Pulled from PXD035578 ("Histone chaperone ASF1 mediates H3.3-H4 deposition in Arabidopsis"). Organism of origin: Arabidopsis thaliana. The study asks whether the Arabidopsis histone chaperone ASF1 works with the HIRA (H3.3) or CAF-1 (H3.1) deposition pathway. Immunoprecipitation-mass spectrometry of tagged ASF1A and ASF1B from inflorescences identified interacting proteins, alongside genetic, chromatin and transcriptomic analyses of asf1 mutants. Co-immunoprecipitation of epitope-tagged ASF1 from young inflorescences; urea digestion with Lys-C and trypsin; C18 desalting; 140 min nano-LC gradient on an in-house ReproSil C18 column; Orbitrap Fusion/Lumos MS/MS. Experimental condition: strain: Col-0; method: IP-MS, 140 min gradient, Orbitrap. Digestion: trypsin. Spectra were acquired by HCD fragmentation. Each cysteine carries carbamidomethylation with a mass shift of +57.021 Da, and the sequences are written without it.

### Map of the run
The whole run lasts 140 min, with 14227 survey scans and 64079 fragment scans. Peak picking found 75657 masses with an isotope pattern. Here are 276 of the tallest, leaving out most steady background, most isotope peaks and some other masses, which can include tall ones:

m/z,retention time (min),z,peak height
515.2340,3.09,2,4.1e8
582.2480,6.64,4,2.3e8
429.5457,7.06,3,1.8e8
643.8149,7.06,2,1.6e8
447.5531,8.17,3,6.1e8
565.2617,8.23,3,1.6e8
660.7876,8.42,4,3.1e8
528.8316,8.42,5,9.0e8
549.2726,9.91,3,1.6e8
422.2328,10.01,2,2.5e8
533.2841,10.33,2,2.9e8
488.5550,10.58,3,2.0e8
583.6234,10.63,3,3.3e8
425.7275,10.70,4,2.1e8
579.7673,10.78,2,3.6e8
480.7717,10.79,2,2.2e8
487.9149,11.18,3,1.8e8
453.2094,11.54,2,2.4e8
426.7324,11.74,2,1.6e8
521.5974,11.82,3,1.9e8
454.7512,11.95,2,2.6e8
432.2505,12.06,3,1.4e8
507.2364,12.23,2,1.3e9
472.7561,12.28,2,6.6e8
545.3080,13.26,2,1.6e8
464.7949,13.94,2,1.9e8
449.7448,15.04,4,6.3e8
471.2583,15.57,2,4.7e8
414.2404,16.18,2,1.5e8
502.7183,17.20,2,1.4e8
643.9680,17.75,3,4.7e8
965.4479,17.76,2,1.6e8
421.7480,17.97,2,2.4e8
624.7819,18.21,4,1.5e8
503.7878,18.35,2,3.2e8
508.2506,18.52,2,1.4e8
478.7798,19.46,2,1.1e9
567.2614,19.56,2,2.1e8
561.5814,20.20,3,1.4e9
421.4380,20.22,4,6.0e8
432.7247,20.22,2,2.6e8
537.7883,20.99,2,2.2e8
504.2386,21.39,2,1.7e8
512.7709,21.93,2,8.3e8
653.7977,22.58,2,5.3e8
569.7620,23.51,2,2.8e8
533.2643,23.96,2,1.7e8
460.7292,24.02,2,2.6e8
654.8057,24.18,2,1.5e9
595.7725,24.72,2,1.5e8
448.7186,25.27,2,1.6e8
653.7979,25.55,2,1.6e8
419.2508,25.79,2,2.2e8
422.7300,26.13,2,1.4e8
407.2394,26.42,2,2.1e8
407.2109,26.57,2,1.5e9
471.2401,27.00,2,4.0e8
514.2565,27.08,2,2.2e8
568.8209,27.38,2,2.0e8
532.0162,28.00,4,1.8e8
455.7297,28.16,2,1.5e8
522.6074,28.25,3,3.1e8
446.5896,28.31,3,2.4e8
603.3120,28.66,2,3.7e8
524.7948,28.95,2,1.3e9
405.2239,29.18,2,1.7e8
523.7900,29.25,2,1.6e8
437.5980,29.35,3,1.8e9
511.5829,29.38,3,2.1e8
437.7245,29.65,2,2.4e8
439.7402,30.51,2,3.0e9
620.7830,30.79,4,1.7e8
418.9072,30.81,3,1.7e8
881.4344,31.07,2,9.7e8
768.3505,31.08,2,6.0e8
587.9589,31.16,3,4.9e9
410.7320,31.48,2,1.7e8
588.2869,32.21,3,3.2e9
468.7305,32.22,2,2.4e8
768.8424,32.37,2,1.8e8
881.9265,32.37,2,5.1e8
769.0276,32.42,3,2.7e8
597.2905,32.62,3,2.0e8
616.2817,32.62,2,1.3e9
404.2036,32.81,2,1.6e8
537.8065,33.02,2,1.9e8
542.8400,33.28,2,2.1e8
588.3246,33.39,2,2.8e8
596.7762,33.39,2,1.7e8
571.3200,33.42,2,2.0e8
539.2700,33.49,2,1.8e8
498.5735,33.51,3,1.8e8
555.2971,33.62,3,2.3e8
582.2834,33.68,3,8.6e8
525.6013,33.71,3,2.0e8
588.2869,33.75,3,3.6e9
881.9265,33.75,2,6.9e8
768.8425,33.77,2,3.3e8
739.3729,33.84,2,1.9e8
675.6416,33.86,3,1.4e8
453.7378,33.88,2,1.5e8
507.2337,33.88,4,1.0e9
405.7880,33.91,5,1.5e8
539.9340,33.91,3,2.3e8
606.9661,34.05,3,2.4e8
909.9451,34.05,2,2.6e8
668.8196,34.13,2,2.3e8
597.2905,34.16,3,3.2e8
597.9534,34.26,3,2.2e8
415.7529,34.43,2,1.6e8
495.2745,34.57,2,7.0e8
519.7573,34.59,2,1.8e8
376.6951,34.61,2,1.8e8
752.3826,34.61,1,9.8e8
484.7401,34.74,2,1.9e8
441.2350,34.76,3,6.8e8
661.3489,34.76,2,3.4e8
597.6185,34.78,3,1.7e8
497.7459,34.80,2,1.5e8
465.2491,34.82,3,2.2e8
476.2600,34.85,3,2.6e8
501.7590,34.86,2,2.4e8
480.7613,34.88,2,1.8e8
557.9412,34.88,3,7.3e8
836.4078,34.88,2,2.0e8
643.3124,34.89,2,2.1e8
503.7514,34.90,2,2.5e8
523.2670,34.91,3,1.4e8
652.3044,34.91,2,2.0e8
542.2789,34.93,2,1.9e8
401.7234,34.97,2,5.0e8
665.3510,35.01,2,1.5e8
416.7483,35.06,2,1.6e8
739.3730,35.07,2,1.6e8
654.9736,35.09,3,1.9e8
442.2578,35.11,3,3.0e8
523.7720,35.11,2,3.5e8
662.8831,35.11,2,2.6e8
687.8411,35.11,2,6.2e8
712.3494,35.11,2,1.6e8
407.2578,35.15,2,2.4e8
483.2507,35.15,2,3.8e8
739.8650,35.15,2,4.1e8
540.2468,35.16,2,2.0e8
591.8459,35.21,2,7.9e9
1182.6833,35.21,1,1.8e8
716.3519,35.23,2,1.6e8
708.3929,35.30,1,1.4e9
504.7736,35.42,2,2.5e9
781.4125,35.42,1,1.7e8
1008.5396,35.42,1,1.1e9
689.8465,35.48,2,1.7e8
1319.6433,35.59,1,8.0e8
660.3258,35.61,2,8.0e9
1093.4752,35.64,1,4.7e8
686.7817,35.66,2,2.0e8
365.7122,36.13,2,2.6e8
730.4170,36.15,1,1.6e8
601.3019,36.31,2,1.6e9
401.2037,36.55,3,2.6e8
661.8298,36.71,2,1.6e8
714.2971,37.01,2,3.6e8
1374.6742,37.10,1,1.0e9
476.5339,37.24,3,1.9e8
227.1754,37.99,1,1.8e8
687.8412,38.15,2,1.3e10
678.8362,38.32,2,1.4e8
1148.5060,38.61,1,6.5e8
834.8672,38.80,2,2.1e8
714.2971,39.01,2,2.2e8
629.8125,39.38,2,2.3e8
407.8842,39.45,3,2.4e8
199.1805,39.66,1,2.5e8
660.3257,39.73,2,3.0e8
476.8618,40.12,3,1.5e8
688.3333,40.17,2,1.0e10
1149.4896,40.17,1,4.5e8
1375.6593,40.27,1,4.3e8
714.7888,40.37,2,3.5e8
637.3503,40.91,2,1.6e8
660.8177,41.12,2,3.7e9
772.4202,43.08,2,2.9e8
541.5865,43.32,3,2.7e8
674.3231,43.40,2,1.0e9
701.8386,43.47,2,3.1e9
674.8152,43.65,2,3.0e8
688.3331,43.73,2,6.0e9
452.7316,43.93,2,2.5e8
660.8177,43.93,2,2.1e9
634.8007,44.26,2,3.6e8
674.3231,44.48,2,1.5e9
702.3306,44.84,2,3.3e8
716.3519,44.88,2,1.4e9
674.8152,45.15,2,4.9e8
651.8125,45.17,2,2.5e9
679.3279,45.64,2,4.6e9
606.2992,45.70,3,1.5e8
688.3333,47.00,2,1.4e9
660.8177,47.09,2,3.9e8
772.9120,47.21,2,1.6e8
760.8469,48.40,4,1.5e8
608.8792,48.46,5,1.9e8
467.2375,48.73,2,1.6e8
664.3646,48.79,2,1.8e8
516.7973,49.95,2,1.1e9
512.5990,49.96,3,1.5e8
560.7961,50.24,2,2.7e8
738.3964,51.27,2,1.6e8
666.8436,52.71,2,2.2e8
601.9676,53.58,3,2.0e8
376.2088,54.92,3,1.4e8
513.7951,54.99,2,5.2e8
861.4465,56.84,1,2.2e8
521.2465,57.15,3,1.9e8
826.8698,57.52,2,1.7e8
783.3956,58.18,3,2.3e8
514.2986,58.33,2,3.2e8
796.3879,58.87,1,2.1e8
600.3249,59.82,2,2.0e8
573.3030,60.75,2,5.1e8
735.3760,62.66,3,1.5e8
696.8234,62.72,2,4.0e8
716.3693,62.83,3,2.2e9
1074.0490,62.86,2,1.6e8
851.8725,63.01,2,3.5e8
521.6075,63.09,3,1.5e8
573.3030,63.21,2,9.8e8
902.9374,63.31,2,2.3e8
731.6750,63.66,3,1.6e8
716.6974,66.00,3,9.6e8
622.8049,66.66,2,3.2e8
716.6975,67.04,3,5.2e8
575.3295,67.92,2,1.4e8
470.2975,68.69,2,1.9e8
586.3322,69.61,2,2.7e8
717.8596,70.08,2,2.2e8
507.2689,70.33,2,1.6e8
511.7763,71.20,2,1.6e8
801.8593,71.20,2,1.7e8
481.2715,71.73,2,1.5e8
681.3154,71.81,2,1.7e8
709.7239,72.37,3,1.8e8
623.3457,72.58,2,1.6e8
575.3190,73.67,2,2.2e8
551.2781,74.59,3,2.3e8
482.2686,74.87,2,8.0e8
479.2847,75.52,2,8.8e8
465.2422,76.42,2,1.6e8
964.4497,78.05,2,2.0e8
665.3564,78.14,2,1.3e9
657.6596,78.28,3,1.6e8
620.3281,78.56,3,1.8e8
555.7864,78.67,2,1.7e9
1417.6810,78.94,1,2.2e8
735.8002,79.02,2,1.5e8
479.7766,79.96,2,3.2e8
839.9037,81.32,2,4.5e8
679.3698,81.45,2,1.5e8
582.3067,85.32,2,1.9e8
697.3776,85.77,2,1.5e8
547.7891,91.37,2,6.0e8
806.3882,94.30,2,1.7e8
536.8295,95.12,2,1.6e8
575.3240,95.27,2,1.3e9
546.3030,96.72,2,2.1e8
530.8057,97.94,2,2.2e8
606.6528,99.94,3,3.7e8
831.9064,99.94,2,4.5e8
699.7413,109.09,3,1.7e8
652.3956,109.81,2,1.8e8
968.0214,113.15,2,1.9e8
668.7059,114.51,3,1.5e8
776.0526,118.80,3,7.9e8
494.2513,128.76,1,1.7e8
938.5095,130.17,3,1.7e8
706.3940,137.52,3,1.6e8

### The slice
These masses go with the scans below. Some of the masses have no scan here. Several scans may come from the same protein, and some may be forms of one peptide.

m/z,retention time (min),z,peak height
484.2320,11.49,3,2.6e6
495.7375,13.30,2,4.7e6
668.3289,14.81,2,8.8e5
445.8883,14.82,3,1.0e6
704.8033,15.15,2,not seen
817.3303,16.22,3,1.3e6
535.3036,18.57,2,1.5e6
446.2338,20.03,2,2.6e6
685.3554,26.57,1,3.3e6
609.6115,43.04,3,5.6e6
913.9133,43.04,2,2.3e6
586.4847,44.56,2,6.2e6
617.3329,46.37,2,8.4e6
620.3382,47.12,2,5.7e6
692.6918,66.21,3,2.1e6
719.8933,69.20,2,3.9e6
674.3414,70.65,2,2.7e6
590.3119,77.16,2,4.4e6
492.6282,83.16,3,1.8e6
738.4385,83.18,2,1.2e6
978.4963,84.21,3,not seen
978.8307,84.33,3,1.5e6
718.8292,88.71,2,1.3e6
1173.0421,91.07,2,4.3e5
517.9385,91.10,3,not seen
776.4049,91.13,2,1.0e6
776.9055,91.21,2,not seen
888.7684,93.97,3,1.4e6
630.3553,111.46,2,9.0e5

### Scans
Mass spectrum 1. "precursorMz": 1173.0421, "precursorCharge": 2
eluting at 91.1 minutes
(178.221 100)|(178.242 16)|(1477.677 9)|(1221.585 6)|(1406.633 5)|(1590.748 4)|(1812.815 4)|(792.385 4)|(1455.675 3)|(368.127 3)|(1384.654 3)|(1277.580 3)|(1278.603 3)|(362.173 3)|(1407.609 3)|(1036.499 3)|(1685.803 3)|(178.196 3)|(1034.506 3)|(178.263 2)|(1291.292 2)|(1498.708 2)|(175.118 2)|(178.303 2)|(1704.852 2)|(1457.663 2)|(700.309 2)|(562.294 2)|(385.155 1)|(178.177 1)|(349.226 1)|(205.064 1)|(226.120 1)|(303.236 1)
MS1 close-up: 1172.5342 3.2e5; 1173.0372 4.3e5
Fragment annotation: y14 = 1477.677, y13 = 1406.633, y15 = 1590.748, y8 = 792.385, b3 = 368.127, y12 = 1277.580, y16-18 = 1685.803, y10 = 1034.506, y1 = 175.118, y6 = 562.294, b2 = 205.064
ID: M[Oxidation]GYASDLLAENEELTEGSAATR at M+1
Probability: 90%
Not ruled out: none found
From: Cell division cycle 5-like protein (CDC5, P92948)

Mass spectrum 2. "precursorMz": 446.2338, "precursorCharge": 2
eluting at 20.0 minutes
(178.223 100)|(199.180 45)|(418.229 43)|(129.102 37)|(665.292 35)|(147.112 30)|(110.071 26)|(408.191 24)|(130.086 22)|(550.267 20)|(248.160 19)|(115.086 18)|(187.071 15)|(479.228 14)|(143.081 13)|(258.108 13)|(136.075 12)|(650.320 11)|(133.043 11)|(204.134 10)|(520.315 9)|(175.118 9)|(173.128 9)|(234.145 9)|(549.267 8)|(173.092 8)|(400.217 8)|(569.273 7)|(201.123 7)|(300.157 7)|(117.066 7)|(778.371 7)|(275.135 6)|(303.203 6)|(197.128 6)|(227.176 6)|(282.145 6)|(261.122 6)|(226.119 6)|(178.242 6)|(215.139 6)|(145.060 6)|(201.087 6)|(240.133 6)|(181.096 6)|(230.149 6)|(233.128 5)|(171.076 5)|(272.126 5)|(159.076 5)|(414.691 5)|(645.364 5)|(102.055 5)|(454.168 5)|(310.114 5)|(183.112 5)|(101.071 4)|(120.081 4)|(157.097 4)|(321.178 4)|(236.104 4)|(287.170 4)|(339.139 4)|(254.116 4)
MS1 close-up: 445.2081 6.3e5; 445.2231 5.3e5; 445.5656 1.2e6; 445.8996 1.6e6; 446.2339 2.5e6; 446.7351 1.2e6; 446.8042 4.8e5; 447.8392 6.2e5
Fragment annotation: a2 = 199.180, y1-18 = 129.102, y6 = 665.292, y1 = 147.112, y3 = 408.191, y1-17 = 130.086, y5 = 550.267, y2 = 248.160, y4 = 479.228, int DAA = 258.108, immonium C(cam) = 133.043, int LDA = 300.157, y7 = 778.371, b2 = 227.176, y2-18 = 230.149
ID: LLDAACTK
Probability: 99%
Not ruled out: none found
From: Cell division cycle 5-like protein (CDC5, P92948)

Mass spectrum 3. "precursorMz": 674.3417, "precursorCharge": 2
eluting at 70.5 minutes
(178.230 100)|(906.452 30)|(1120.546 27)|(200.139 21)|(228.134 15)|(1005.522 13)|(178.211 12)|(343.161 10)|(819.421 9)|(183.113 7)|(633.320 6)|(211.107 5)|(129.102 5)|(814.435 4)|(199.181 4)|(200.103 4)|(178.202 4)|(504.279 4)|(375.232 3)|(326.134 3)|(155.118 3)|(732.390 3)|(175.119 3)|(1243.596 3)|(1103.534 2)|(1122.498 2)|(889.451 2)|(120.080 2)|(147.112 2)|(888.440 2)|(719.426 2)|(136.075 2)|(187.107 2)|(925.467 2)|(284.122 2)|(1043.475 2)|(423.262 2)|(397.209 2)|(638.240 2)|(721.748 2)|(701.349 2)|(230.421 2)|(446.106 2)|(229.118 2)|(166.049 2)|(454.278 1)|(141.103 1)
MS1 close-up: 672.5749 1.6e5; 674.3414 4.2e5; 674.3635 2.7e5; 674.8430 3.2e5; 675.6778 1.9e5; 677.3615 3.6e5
Fragment annotation: y8 = 906.452, y10 = 1120.546, a2 = 200.139, b2 = 228.134, y9 = 1005.522, b3 = 343.161, y7 = 819.421, y5 = 633.320, b2-17 = 211.107, y4 = 504.279, y3 = 375.232, b3-17 = 326.134, y6 = 732.390, y1 = 175.119, y8-18 = 888.440, int VS = 187.107, int LD = 229.118
ID: NLDVSSVEEISR
Probability: 99%
Not ruled out: none found
From: Enhancer of mRNA-decapping protein 4 (VCS, Q9LTT8)

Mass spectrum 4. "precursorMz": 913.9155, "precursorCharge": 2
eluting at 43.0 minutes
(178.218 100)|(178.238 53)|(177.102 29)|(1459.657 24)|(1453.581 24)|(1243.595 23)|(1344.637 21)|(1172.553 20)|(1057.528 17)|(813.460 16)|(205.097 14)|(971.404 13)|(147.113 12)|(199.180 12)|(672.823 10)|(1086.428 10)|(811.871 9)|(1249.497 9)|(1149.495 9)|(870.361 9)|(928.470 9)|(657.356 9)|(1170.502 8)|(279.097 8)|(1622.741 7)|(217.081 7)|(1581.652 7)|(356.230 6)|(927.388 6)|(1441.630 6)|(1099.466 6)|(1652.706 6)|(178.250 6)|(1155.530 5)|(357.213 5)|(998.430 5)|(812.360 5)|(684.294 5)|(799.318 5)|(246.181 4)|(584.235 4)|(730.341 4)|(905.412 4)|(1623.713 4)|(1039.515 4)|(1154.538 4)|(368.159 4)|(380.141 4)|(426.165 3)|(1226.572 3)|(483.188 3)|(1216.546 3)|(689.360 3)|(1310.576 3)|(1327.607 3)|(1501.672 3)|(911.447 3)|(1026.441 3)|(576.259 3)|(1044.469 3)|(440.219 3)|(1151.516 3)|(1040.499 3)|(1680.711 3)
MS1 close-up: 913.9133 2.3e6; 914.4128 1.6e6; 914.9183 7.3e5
Fragment annotation: a2 = 177.102, y13 = 1459.657, b13 = 1453.581, y11 = 1243.595, y12 = 1344.637, y10 = 1172.553, y9 = 1057.528, y7 = 813.460, b2 = 205.097, y1 = 147.113, y12^2 = 672.823, y14^2 = 811.871, b11-18 = 1249.497, y6 = 657.356, int YD = 279.097, y14 = 1622.741, int DT = 217.081, b14 = 1581.652, y3-18 = 356.230, y10-17 = 1155.530, y3-17 = 357.213, y2 = 246.181, b5 = 584.235, y13^2 = 730.341, y9-18 = 1039.515, y10-18 = 1154.538, b3 = 368.159, int FYD = 426.165, y11-17 = 1226.572, b4 = 483.188, y12-17 = 1327.607, y8-17 = 911.447, y9-17 = 1040.499, b15 = 1680.711
ID: GFYDTADEDRPADQVK
Probability: 99%
Not ruled out: none found
From: Cell division cycle 5-like protein (CDC5, P92948)

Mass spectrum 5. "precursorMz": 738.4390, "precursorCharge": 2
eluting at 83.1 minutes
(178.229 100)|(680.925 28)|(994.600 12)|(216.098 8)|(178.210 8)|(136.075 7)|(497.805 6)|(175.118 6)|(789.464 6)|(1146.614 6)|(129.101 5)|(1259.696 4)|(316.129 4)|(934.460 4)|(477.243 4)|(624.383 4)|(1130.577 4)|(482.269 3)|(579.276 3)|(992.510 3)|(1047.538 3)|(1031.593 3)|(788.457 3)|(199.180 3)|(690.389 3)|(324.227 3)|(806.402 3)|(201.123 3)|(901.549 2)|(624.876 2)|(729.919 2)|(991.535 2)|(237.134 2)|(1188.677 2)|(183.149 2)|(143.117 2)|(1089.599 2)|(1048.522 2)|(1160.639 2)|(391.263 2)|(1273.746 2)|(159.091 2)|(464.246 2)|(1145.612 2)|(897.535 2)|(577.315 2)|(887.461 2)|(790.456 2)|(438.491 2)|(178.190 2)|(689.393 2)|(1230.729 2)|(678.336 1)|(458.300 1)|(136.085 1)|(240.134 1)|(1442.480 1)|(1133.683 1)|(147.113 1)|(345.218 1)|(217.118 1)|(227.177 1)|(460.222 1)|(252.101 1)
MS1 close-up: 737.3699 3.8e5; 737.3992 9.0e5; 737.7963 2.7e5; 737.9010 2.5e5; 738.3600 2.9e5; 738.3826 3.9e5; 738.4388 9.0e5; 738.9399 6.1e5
Fragment annotation: y13^2 = 680.925, y10 = 994.600, y10^2 = 497.805, y1 = 175.118, y12^2 = 624.383, b4 = 482.269, a2 = 201.123, precursor-17^2 = 729.919, b12 = 1188.677, b11 = 1089.599, y9 = 897.535, b9-18 = 887.461, y12-17 = 1230.729, y4 = 458.300, int PAA = 240.134, y11-17 = 1133.683
ID: DLPRPPAASLAVIR
Probability: 99%
Not ruled out: none found
From: Cell division cycle 5-like protein (CDC5, P92948)
Probably co-isolated: WELLQQVDTSTR, charge 2, m/z 738.38; its peaks: b2 = 316.129, y4 = 464.246, y6 = 678.336, y7 = 806.402, y8 = 934.460, y9 = 1047.538

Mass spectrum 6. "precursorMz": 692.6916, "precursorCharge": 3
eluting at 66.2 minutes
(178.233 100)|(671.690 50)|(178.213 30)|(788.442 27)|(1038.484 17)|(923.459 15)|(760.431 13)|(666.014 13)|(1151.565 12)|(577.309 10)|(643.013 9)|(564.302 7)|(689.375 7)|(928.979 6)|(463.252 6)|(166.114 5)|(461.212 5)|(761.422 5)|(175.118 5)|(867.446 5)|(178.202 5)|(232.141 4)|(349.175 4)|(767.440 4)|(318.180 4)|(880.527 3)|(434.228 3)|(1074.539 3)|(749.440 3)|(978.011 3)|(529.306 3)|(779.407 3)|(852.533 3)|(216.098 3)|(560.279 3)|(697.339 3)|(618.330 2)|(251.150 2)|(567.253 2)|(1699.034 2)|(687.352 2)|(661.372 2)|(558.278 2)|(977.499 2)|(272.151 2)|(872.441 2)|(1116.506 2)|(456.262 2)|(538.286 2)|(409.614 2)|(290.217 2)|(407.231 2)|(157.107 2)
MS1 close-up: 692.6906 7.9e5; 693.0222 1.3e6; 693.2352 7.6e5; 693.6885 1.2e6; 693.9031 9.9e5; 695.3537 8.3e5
Fragment annotation: b7 = 788.442, y10 = 1038.484, y9 = 923.459, y11 = 1151.565, b10^2 = 577.309, b6 = 689.375, b8^2 = 463.252, y1 = 175.118, y5 = 529.306, b5 = 618.330, b12^2 = 687.352, a6 = 661.372, b16^2 = 872.441, y1-18 = 157.107
ID: RNALYAVHLDYGSSPVGTR
Probability: 99%
Not ruled out: none found
From: Enhancer of mRNA-decapping protein 4 (VCS, Q9LTT8)

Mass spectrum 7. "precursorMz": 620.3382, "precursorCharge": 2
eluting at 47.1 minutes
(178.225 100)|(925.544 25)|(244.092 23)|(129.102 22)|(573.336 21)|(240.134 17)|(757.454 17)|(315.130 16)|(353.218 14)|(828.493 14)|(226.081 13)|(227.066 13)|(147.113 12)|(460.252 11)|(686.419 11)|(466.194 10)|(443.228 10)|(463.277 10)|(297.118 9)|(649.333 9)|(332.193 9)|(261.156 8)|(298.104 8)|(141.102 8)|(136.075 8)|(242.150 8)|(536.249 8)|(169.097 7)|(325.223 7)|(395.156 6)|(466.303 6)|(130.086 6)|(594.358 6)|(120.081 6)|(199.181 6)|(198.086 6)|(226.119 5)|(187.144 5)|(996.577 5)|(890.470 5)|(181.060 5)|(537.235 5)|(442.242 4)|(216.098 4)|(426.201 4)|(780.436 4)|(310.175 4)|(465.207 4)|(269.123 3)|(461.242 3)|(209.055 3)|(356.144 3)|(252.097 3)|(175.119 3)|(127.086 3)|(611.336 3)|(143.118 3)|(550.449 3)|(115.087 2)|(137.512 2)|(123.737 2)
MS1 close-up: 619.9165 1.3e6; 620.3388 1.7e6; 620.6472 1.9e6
Fragment annotation: y9 = 925.544, b2 = 244.092, y1-18 = 129.102, y5 = 573.336, int APA = 240.134, y7 = 757.454, b3 = 315.130, int PAAI = 353.218, y8 = 828.493, b2-18 = 226.081, b2-17 = 227.066, y1 = 147.113, y4 = 460.252, y6 = 686.419, b5-17 = 466.194, y4-17 = 443.228, y9^2 = 463.277, b3-18 = 297.118, b7-18 = 649.333, y3 = 332.193, y2 = 261.156, b3-17 = 298.104, int AP-28 = 141.102, int LQ = 242.150, b6-18 = 536.249, int AP = 169.097, b4-17 = 395.156, int PAAIL = 466.303, y1-17 = 130.086, int PAAILQ = 594.358, y10 = 996.577, b9-18 = 890.470, b6-17 = 537.235, y4-18 = 442.242, a2 = 216.098, b5-18 = 465.207, precursor-18^2 = 611.336
ID: QDAPAAILQANK
Probability: 99%
Not ruled out: none found
From: Cell division cycle 5-like protein (CDC5, P92948)

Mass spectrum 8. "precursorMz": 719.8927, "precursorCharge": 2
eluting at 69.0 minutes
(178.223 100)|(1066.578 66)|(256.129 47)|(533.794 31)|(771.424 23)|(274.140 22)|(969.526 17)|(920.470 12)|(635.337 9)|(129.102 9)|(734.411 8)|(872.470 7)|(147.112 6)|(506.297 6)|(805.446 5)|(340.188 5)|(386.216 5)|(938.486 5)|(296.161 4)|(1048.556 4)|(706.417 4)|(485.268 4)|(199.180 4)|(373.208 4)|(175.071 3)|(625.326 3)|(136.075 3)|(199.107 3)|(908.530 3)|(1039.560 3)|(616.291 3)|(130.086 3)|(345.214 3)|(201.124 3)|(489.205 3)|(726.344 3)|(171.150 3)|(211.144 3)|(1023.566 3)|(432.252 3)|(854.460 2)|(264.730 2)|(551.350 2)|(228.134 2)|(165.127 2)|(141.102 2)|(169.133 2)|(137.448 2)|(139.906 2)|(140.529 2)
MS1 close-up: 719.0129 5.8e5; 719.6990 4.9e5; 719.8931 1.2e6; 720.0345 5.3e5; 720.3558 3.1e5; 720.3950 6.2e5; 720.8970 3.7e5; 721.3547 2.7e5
Fragment annotation: y10 = 1066.578, b3-18 = 256.129, y10^2 = 533.794, y7 = 771.424, b3 = 274.140, y9 = 969.526, int PPTPIE = 635.337, y1-18 = 129.102, y8 = 872.470, y1 = 147.112, int PPTPI = 506.297, int PIE = 340.188, y7^2 = 386.216, int PPT = 296.161, y9^2 = 485.268, b4 = 373.208, b2 = 175.071, int PT = 199.107, y1-17 = 130.086, a4 = 345.214, int PI = 211.144, y8-18 = 854.460
ID: SSVVPPTPIEVADK
Probability: 99%
Not ruled out: none found
From: Cell division cycle 5-like protein (CDC5, P92948)

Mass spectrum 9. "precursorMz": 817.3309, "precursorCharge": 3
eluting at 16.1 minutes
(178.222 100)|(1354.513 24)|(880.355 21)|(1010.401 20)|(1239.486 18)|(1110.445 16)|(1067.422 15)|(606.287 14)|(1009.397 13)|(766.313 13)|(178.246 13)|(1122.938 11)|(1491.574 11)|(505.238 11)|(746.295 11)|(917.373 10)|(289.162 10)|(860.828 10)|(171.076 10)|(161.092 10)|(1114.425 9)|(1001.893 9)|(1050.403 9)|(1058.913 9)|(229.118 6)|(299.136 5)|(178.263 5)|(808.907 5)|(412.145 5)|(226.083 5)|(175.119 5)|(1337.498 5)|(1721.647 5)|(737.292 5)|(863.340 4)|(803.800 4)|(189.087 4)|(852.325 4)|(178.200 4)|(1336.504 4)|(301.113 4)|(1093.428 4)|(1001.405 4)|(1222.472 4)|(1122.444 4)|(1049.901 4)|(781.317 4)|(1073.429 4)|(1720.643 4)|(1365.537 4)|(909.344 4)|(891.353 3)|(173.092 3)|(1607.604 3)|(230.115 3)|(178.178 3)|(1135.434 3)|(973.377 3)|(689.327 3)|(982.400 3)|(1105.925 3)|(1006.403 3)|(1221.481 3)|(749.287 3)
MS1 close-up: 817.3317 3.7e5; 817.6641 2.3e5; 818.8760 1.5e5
Fragment annotation: y11 = 1354.513, y7 = 880.355, y17^2 = 1010.401, y10 = 1239.486, y9 = 1110.445, y18^2 = 1067.422, y5 = 606.287, y8 = 1009.397, y6 = 766.313, y19-17^2 = 1122.938, y12 = 1491.574, y4 = 505.238, y12^2 = 746.295, y15^2 = 917.373, y2 = 289.162, y14^2 = 860.828, b2-18 = 171.076, a2 = 161.092, y17-17^2 = 1001.893, y18-17^2 = 1058.913, b3-18 = 299.136, y1 = 175.119, y11-17 = 1337.498, y14 M+1 = 1721.647, y12-18^2 = 737.292, y7-17 = 863.340, y13^2 = 803.800, b2 = 189.087, y11-18 = 1336.504, int NGE = 301.113, y9-17 = 1093.428, y17-18^2 = 1001.405, y10-17 = 1222.472, y19-18^2 = 1122.444, y14 = 1720.643, int TQ = 230.115, b17^2 = 973.377, y10-18 = 1221.481, y6-17 = 749.287
ID: STQNGEINDHDETENCTSENR
Probability: 99%
Not ruled out: none found
From: Enhancer of mRNA-decapping protein 4 (VCS, Q9LTT8)

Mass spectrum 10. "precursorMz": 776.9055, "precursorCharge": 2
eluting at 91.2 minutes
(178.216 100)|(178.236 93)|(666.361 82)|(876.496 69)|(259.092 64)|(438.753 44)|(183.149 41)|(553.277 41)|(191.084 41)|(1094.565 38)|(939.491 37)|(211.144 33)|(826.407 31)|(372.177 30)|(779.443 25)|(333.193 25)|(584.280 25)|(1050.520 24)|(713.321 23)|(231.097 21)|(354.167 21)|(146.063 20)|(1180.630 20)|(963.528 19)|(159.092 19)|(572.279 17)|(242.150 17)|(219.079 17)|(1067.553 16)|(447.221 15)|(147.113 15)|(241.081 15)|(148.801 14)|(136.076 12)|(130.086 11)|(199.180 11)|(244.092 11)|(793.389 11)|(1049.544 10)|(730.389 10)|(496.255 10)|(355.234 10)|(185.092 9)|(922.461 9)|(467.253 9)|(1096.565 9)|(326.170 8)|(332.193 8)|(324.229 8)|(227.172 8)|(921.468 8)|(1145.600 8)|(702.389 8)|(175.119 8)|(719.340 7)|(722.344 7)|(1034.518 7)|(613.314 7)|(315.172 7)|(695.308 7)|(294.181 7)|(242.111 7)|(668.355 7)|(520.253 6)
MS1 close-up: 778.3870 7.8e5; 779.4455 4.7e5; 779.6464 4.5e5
Fragment annotation: b2 = 259.092, y8 = 939.491, y7 = 826.407, b3 = 372.177, y5 = 584.280, y9-17 = 1050.520, y6 = 713.321, a2 = 231.097, b3-18 = 354.167, y10 = 1180.630, y9 = 1067.553, y4 = 447.221, y1 = 147.113, b2-18 = 241.081, y1-17 = 130.086, y9-18 = 1049.544, int LLQ = 355.234, y8-17 = 922.461, b4-18 = 467.253, y3 = 332.193, b5 = 613.314, y6-18 = 695.308
ID: EELLQLLEHDNAK at M+1
Probability: 99%
Not ruled out: none found
From: Cell division cycle 5-like protein (CDC5, P92948)

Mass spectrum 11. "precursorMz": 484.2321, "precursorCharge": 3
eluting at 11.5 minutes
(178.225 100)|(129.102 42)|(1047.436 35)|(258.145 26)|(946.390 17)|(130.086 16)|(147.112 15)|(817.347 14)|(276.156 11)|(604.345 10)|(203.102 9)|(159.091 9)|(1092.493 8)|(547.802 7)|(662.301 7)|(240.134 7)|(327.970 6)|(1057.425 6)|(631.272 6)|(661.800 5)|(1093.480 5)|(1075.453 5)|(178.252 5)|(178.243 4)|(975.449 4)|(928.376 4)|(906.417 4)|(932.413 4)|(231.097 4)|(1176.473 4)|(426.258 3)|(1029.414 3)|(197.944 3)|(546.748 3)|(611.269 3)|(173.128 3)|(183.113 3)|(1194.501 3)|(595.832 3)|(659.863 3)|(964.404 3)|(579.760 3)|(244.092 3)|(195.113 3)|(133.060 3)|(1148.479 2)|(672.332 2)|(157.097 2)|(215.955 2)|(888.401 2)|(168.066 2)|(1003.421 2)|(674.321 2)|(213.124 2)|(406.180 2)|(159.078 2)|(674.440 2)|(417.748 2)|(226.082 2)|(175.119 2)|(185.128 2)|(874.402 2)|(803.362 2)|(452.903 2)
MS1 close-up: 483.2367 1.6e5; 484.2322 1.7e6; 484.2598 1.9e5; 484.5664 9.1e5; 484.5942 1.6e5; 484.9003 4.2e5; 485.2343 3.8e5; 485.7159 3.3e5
Fragment annotation: y1-18 = 129.102, y2-18 = 258.145, y1-17 = 130.086, y1 = 147.112, y2 = 276.156, immonium W = 159.091, y8 = 1092.493, y10^2 M+1 = 662.301, y10^2 = 661.800, y8-17 = 1075.453, y7 = 906.417, y8^2 = 546.748, y9^2 = 611.269, b9-17^2 = 579.760, y7-18 = 888.401, b2-17 = 213.124
ID: KTEWTREEDEK
Probability: 99%
Not ruled out: none found
From: Cell division cycle 5-like protein (CDC5, P92948)

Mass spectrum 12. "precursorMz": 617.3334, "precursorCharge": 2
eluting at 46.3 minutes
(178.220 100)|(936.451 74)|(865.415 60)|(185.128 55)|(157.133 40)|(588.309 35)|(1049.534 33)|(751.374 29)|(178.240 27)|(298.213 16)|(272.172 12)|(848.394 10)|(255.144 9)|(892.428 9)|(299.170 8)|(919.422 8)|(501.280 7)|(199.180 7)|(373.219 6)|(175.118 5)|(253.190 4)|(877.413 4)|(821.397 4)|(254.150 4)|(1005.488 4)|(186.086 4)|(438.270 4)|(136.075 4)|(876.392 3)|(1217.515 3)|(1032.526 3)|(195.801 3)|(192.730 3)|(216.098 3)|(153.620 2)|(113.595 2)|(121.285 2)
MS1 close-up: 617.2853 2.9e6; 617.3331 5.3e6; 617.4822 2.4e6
Fragment annotation: y8 = 936.451, y7 = 865.415, b2 = 185.128, a2 = 157.133, y5 = 588.309, y9 = 1049.534, y6 = 751.374, b3 = 298.213, y2 = 272.172, y7-17 = 848.394, y2-17 = 255.144, int LAN = 299.170, y8-17 = 919.422, y4 = 501.280, y3 = 373.219, y1 = 175.118, int AN = 186.086, immonium Y = 136.075, int SQ = 216.098
ID: ALLANYSQTPR
Probability: 99%
Not ruled out: none found
From: Cell division cycle 5-like protein (CDC5, P92948)

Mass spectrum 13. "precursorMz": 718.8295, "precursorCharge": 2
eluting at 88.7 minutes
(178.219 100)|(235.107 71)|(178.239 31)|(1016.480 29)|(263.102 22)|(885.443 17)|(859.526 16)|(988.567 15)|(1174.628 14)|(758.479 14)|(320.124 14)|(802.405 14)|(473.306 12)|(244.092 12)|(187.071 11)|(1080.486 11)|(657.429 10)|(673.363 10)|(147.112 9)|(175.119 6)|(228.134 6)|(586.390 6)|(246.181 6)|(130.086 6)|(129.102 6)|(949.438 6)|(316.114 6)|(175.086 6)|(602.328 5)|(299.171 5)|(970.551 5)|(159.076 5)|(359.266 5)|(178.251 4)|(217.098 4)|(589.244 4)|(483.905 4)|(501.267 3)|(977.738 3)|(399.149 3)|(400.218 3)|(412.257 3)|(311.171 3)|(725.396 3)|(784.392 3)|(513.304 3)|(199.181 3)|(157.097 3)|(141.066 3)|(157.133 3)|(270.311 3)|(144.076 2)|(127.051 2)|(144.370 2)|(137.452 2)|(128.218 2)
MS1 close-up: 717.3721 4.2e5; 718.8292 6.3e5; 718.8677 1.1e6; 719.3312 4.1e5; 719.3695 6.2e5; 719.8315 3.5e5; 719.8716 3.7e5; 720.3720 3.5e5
Fragment annotation: y9-64 = 1016.480, y8-64 = 885.443, y7 = 802.405, b3 = 244.092, y9 = 1080.486, y6 = 673.363, y1 = 175.119, y8 = 949.438, y5 = 602.328, y7-18 = 784.392
ID: GDAIMM[Oxidation]EAENLAR
Probability: 90%
Not ruled out: none found
From: Cell division cycle 5-like protein (CDC5, P92948)
Probably co-isolated: DFGEETTALNIVK, charge 2, m/z 718.87; its peaks: y1 = 147.112, y2 = 246.181, b2 = 263.102, b3 = 320.124, y3 = 359.266, y4 = 473.306, y5 = 586.390, y6 = 657.429, y7 = 758.479, y8 = 859.526, y9 = 988.567, y11 = 1174.628

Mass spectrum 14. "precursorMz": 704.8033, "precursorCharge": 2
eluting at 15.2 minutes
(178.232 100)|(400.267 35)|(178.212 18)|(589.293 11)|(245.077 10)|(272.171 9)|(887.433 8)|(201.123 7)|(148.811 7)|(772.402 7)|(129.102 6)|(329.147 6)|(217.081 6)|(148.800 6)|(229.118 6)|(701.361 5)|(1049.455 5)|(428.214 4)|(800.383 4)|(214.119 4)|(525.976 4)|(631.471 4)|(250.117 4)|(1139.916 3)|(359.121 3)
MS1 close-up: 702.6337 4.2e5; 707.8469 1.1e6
Fragment annotation: y3 = 400.267, b2 = 245.077, y8 = 887.433, y7 = 772.402, y1-18 = 129.102, a2 = 217.081, y6 = 701.361, b3 = 359.121
ID: DENYDAADDPRK
Probability: 99%
Not ruled out: none found
From: Cell division cycle 5-like protein (CDC5, P92948)

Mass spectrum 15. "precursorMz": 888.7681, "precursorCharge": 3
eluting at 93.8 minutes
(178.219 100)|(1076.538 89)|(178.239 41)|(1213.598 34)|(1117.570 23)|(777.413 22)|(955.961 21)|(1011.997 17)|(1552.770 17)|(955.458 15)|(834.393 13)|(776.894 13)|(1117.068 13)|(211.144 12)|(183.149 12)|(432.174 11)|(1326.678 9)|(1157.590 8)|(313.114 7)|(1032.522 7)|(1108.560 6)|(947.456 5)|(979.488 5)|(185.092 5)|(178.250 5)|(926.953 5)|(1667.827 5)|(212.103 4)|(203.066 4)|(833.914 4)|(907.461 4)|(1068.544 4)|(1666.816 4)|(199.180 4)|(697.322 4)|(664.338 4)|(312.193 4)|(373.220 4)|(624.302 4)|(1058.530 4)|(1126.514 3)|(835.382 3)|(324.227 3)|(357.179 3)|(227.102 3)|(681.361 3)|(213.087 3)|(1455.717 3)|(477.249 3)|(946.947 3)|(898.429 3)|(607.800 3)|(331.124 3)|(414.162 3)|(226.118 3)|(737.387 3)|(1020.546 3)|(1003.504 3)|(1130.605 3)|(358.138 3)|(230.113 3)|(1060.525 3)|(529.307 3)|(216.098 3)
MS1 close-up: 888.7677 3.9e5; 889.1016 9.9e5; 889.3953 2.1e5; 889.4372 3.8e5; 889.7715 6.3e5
Fragment annotation: y10 = 1076.538, y11 = 1213.598, y21^2 M+1 = 1117.570, y18^2 M+1 = 955.961, y19^2 = 1011.997, y14 = 1552.770, y18^2 = 955.458, b16-18^2 = 834.393, y14^2 = 776.894, y21^2 = 1117.068, int PL = 211.144, int PL-28 = 183.149, b4 = 432.174, y12 = 1326.678, b3-18 = 313.114, y21-17^2 = 1108.560, y18-17^2 M+1 = 947.456, y9 = 979.488, int PS = 185.092, y17^2 = 926.953, b16-18 = 1667.827, int NP = 212.103, b2 = 203.066, y15^2 = 833.914, y20^2 = 1068.544, y15 = 1666.816, int TPL = 312.193, y3 = 373.220, b6-18 = 624.302, y10-18 = 1058.530, int PLL = 324.227, int LGGE = 357.179, int PE = 227.102, y13 = 1455.717, int PELH = 477.249, y18-17^2 = 946.947, y16^2 = 898.429, b3 = 331.124, b4-18 = 414.162, b7-18 = 737.387, int GGEN = 358.138, int QT = 230.113, y5 = 529.307, int SQ = 216.098
ID: DSQTPLLGGENPELHPSDFTGVTPR
Probability: 99%
Not ruled out: none found
From: Cell division cycle 5-like protein (CDC5, P92948)

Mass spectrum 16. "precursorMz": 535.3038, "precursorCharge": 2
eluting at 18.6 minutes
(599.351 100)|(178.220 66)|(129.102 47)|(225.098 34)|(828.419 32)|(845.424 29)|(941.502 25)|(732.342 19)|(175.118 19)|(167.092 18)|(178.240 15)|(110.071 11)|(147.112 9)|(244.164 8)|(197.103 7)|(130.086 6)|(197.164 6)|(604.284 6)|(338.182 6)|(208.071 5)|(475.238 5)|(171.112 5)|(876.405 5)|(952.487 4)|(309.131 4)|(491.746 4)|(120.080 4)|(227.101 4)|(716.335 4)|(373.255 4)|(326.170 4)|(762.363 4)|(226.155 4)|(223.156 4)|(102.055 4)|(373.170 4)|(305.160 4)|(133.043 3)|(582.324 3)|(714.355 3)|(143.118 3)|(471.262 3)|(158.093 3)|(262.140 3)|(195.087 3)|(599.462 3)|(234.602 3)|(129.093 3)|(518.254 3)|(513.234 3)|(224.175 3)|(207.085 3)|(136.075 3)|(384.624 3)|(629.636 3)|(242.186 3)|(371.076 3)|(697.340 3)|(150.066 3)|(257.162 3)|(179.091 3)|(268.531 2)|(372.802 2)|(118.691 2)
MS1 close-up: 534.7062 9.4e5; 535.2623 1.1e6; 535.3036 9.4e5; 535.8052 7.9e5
Fragment annotation: y5 = 599.351, y7 = 828.419, y8 = 941.502, y1 = 175.118, y3 = 373.255, int PEV = 326.170, immonium E = 102.055, y5-17 = 582.324, y1-17 = 158.093, b2-18 = 224.175, b2 = 242.186, y2-17 = 257.162
ID: KLNDPEVVR
Probability: 99%
Not ruled out: none found
From: Cell division cycle 5-like protein (CDC5, P92948)

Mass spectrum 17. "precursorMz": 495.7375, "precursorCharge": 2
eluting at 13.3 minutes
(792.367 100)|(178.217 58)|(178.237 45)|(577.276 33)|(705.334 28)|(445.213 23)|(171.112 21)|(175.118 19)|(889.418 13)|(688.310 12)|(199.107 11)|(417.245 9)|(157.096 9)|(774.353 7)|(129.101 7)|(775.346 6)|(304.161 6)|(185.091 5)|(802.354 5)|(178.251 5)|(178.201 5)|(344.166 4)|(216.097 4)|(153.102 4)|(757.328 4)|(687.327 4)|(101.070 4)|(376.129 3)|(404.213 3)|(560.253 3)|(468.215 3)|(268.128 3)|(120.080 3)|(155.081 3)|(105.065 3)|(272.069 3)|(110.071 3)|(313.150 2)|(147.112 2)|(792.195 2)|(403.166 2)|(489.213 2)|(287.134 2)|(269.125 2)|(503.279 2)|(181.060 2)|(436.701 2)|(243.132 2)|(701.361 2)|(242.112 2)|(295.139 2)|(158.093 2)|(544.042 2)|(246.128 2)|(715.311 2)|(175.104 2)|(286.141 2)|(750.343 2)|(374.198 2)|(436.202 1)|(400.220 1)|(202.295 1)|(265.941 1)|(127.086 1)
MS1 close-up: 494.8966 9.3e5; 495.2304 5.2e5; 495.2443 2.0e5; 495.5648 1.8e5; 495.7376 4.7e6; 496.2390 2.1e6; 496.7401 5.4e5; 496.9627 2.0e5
Fragment annotation: y6 = 792.367, y4 = 577.276, y5 = 705.334, y7^2 = 445.213, a2 = 171.112, y1 = 175.118, y7 = 889.418, y5-17 = 688.310, b2 = 199.107, y3 = 417.245, int PS-28 = 157.096, y6-18 = 774.353, y6-17 = 775.346, y2 = 304.161, int PS = 185.091, y5-18^2 = 344.166, int SQ = 216.097, y5-18 = 687.327, immonium Q = 101.070, int SQC = 376.129, y4-17 = 560.253, b3-18 = 268.128, int PSQ = 313.150, int CLE = 403.166, int SQCL = 489.213, y2-17 = 287.134, y7-17^2 = 436.701, int LE = 243.132, int PSQ-18 = 295.139, y1-17 = 158.093, int PSQCLE = 715.311, b3 = 286.141, y3-17 = 400.220
ID: TPSQCLER
Probability: 99%
Not ruled out: none found
From: Cell division cycle 5-like protein (CDC5, P92948)

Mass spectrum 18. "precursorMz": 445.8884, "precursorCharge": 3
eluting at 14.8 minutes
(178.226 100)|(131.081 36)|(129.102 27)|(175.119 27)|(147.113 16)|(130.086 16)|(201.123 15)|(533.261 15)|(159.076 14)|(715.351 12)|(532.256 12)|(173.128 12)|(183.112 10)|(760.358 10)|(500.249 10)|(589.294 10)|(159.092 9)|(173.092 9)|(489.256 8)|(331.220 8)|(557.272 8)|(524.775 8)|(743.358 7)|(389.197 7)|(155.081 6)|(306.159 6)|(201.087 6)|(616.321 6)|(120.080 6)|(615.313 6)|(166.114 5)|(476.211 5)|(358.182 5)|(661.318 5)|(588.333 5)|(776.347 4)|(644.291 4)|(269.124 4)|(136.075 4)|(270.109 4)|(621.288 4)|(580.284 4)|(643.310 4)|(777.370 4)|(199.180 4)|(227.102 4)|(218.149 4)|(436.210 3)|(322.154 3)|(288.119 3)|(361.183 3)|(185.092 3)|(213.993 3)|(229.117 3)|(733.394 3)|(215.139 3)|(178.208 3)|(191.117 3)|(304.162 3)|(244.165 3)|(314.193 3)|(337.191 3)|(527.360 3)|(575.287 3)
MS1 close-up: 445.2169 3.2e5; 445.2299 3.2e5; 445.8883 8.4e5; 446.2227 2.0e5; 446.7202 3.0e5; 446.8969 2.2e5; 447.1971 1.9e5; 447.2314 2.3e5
Fragment annotation: a2 = 131.081, y1 = 175.119, b2 = 159.076, y6-17 = 760.358, y10^2 = 589.294, y8^2 = 489.256, y2 = 331.220, y4-18 = 557.272, y9^2 = 524.775, b8-18 = 743.358, y6^2 = 389.197, y2^2 = 166.114, b3-18 = 270.109, y10-18^2 = 580.284, b3 = 288.119, y2-17 = 314.193, y4 = 575.287
ID: SAEASITTEDRR
Probability: 99%
Not ruled out: none found
From: Enhancer of mRNA-decapping protein 4 (VCS, Q9LTT8)

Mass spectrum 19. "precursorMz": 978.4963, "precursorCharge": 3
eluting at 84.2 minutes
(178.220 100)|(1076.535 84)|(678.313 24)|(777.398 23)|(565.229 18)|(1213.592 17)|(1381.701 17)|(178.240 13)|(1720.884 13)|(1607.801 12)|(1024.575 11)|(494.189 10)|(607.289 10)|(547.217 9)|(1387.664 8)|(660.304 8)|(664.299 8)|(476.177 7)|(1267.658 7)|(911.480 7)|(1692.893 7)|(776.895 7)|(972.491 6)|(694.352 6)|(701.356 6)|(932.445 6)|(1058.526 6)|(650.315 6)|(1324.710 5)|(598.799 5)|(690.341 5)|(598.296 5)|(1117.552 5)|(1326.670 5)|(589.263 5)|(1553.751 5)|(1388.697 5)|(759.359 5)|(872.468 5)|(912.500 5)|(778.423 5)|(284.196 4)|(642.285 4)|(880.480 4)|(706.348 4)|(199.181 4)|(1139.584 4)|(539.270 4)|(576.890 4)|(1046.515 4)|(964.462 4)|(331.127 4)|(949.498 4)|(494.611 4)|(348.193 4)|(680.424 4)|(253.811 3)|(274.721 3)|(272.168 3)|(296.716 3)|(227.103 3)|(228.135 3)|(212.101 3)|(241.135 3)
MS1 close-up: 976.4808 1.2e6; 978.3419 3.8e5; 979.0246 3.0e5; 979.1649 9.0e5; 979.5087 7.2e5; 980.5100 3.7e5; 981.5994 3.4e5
Compared with scan 15, the neutral mass is about 269.18 Da heavier. Shared peaks include that scan's y10, y11, y12 and y14^2. Moved by the same mass: that scan's b4 to 701.356 (b6 here).
Fragment annotation: y10 = 1076.535, y11 = 1213.592, b13 = 1381.701, b16 = 1720.884, b15 = 1607.801, b9 = 1024.575, b12 = 1267.658, a16 = 1692.893, y14^2 = 776.895, precursor-18^3 = 972.491, b6 = 701.356, y10-18 = 1058.526, y11-18^2 M+1 = 598.799, y11-18^2 = 598.296, y12 = 1326.670, int LLG = 284.196, y2 = 272.168, y4-17^2 = 228.135
ID: LRDSQTPLLGGENPELHPSDFTGVTPR
Probability: 90%
Not ruled out: none found
From: Cell division cycle 5-like protein (CDC5, P92948)

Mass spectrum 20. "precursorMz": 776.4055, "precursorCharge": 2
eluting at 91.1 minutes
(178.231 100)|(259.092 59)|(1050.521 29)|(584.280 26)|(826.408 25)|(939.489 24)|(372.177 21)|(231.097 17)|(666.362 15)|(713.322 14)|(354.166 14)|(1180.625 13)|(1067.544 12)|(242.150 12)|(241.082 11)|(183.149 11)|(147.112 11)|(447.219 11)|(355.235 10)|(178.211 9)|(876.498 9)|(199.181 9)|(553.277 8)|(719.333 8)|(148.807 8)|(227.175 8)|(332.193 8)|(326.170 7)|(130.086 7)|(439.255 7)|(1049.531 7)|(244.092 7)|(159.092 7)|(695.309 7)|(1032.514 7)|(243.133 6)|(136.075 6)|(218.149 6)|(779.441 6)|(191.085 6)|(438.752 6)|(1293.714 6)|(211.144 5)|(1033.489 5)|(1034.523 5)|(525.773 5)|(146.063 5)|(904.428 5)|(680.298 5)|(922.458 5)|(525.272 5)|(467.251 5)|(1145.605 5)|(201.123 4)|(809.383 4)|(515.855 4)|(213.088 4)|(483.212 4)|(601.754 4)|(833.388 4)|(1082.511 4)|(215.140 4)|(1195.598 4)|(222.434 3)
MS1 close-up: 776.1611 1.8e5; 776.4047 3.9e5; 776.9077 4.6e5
Fragment annotation: b2 = 259.092, y9-17 = 1050.521, y5 = 584.280, y7 = 826.408, y8 = 939.489, b3 = 372.177, a2 = 231.097, y6 = 713.322, b3-18 = 354.166, y10 = 1180.625, y9 = 1067.544, int LQ = 242.150, b2-18 = 241.082, y1 = 147.112, y4 = 447.219, int LLQ = 355.235, int LL-28 = 199.181, int LL = 227.175, y3 = 332.193, y1-17 = 130.086, y9-18 = 1049.531, y6-18 = 695.309, int EL = 243.133, y2 = 218.149, y11 = 1293.714, y9-18^2 M+1 = 525.773, y8-17 = 922.458, y9-18^2 = 525.272, b4-18 = 467.251, y2-17 = 201.123, y7-17 = 809.383, int EL-28 = 215.140
ID: EELLQLLEHDNAK
Probability: 99%
Not ruled out: none found
From: Cell division cycle 5-like protein (CDC5, P92948)

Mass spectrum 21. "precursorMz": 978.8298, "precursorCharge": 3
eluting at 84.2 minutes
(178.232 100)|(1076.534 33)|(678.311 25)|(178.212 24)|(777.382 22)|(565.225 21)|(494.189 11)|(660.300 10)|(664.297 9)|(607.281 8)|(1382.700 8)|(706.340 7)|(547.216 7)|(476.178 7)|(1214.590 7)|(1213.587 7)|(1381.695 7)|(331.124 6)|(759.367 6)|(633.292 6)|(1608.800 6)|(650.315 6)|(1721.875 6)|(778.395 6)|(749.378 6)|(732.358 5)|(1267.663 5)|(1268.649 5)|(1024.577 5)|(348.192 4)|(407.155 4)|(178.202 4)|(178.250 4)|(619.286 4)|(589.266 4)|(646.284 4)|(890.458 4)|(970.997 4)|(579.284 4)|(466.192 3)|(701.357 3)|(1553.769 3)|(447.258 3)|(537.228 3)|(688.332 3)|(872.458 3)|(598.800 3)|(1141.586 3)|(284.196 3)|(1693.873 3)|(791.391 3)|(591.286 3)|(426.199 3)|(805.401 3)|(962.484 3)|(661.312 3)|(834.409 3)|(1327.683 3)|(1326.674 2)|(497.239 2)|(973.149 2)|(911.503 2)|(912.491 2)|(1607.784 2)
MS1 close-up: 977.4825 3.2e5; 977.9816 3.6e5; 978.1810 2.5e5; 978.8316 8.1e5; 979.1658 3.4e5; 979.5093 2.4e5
Fragment annotation: y10 = 1076.534, b13 M+1 = 1382.700, y11 M+1 = 1214.590, y11 = 1213.587, b13 = 1381.695, b15 M+1 = 1608.800, b12 = 1267.663, b9 = 1024.577, b6 = 701.357, y12 M+1 = 1327.683, y12 = 1326.674, b8 = 911.503, b15 = 1607.784
ID: LRDSQTPLLGGENPELHPSDFTGVTPR at M+1
Probability: 80%
Not ruled out: LRDSQTPLLGGEN[Deamidated]PELHPSDFTGVTPR (confidence 5%)
The extra dalton could be deamidation or an isotope peak.
From: Cell division cycle 5-like protein (CDC5, P92948)

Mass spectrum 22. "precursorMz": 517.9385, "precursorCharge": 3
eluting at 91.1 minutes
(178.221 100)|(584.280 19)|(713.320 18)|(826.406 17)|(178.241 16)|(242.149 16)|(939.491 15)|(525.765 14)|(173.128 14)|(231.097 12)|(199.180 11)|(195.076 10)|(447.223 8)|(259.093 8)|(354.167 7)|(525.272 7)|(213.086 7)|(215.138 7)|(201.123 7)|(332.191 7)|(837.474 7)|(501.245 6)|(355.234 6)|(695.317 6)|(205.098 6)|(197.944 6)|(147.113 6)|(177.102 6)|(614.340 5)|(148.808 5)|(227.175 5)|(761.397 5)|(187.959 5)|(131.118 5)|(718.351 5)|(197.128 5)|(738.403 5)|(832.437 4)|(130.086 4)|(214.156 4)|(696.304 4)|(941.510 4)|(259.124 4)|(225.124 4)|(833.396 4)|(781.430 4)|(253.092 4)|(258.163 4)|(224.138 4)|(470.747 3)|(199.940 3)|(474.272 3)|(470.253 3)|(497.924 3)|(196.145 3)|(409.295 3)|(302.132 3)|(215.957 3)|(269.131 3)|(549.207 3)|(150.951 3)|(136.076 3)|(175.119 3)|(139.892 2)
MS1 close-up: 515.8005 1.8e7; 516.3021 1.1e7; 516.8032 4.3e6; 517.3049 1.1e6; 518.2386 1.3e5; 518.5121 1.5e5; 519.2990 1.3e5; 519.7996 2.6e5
Same neutral mass as scan 20, at another charge and at about the same time. The peaks in common include that scan's b2, y1, y3, y4, y5, y6, y7 and y8.
Fragment annotation: y5 = 584.280, y6 = 713.320, y7 = 826.406, y8 = 939.491, y9-17^2 = 525.765, a2 = 231.097, y4 = 447.223, b2 = 259.093, b3-18 = 354.167, y9-18^2 = 525.272, y2-17 = 201.123, y3 = 332.191, int LLQ = 355.234, y6-18 = 695.317, y1 = 147.113, y1-17 = 130.086, y6-17 = 696.304, y8^2 = 470.253
ID: EELLQLLEHDNAK
Probability: 99%
Not ruled out: none found
From: Cell division cycle 5-like protein (CDC5, P92948)

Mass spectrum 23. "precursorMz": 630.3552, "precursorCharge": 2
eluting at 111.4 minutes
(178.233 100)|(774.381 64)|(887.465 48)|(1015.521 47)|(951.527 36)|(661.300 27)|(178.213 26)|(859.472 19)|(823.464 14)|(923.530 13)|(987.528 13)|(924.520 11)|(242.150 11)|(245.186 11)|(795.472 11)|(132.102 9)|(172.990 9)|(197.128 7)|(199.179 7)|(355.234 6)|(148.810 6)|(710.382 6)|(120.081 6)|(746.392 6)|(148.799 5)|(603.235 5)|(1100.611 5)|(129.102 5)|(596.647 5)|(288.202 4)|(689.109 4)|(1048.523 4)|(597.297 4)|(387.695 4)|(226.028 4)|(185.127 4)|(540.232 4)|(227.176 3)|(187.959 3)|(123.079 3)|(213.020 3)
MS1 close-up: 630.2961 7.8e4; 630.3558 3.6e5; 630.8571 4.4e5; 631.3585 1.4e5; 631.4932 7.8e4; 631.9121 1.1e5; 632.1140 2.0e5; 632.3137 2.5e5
Fragment annotation: b6 = 774.381, b7 = 887.465, b8 = 1015.521, b8-64 = 951.527, b5 = 661.300, a7 = 859.472, b7-64 = 823.464, a8 = 987.528, y2 = 245.186, y1 = 132.102, y3-18 = 355.234, b6-64 = 710.382, b5-64 = 597.297, b6^2 = 387.695, y2-18 = 227.176
ID: M[Oxidation]VREELLQLL
Probability: 99%
Not ruled out: none found
From: Cell division cycle 5-like protein (CDC5, P92948)

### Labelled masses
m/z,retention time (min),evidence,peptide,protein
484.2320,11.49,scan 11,KTEWTREEDEK,CDC5
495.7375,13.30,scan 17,TPSQCLER,CDC5
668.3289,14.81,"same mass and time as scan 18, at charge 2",SAEASITTEDRR,VCS
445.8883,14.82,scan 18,SAEASITTEDRR,VCS
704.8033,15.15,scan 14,DENYDAADDPRK,CDC5
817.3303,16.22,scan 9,STQNGEINDHDETENCTSENR,VCS
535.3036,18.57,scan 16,KLNDPEVVR,CDC5
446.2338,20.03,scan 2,LLDAACTK,CDC5
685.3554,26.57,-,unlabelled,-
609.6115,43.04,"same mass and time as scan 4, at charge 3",GFYDTADEDRPADQVK,CDC5
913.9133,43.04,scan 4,GFYDTADEDRPADQVK,CDC5
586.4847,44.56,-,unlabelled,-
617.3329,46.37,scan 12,ALLANYSQTPR,CDC5
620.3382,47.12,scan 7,QDAPAAILQANK,CDC5
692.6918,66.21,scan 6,RNALYAVHLDYGSSPVGTR,VCS
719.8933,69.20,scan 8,SSVVPPTPIEVADK,CDC5
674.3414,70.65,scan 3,NLDVSSVEEISR,VCS
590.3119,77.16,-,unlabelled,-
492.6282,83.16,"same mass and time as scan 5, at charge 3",DLPRPPAASLAVIR,CDC5
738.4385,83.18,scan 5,DLPRPPAASLAVIR,CDC5
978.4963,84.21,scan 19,LRDSQTPLLGGENPELHPSDFTGVTPR,CDC5
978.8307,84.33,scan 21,LRDSQTPLLGGENPELHPSDFTGVTPR at M+1 (uncertain),CDC5
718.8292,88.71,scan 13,GDAIMM[Oxidation]EAENLAR,CDC5
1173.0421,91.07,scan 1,M[Oxidation]GYASDLLAENEELTEGSAATR at M+1,CDC5
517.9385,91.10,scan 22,EELLQLLEHDNAK,CDC5
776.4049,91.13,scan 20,EELLQLLEHDNAK,CDC5
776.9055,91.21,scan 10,EELLQLLEHDNAK at M+1,CDC5
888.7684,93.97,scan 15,DSQTPLLGGENPELHPSDFTGVTPR,CDC5
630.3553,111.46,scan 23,M[Oxidation]VREELLQLL,CDC5

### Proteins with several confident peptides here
- Scans 1, 2, 4, 5, 7, 8, 10, 11, 12, 13, 14, 15, 16, 17, 19, 20, 21, 22 and 23: 16 peptides of Cell division cycle 5-like protein (CDC5, P92948). These scans cover residues 59-69, 91-98, 102-121, 222-237, 271-290, 313-345, 362-401, 542-555 and 566-595 of its 844 residues.
- Scans 3, 6, 9 and 18: 4 peptides of Enhancer of mRNA-decapping protein 4 (VCS, Q9LTT8). These scans cover residues 490-508, 708-719, 759-770 and 798-818 of its 1344 residues.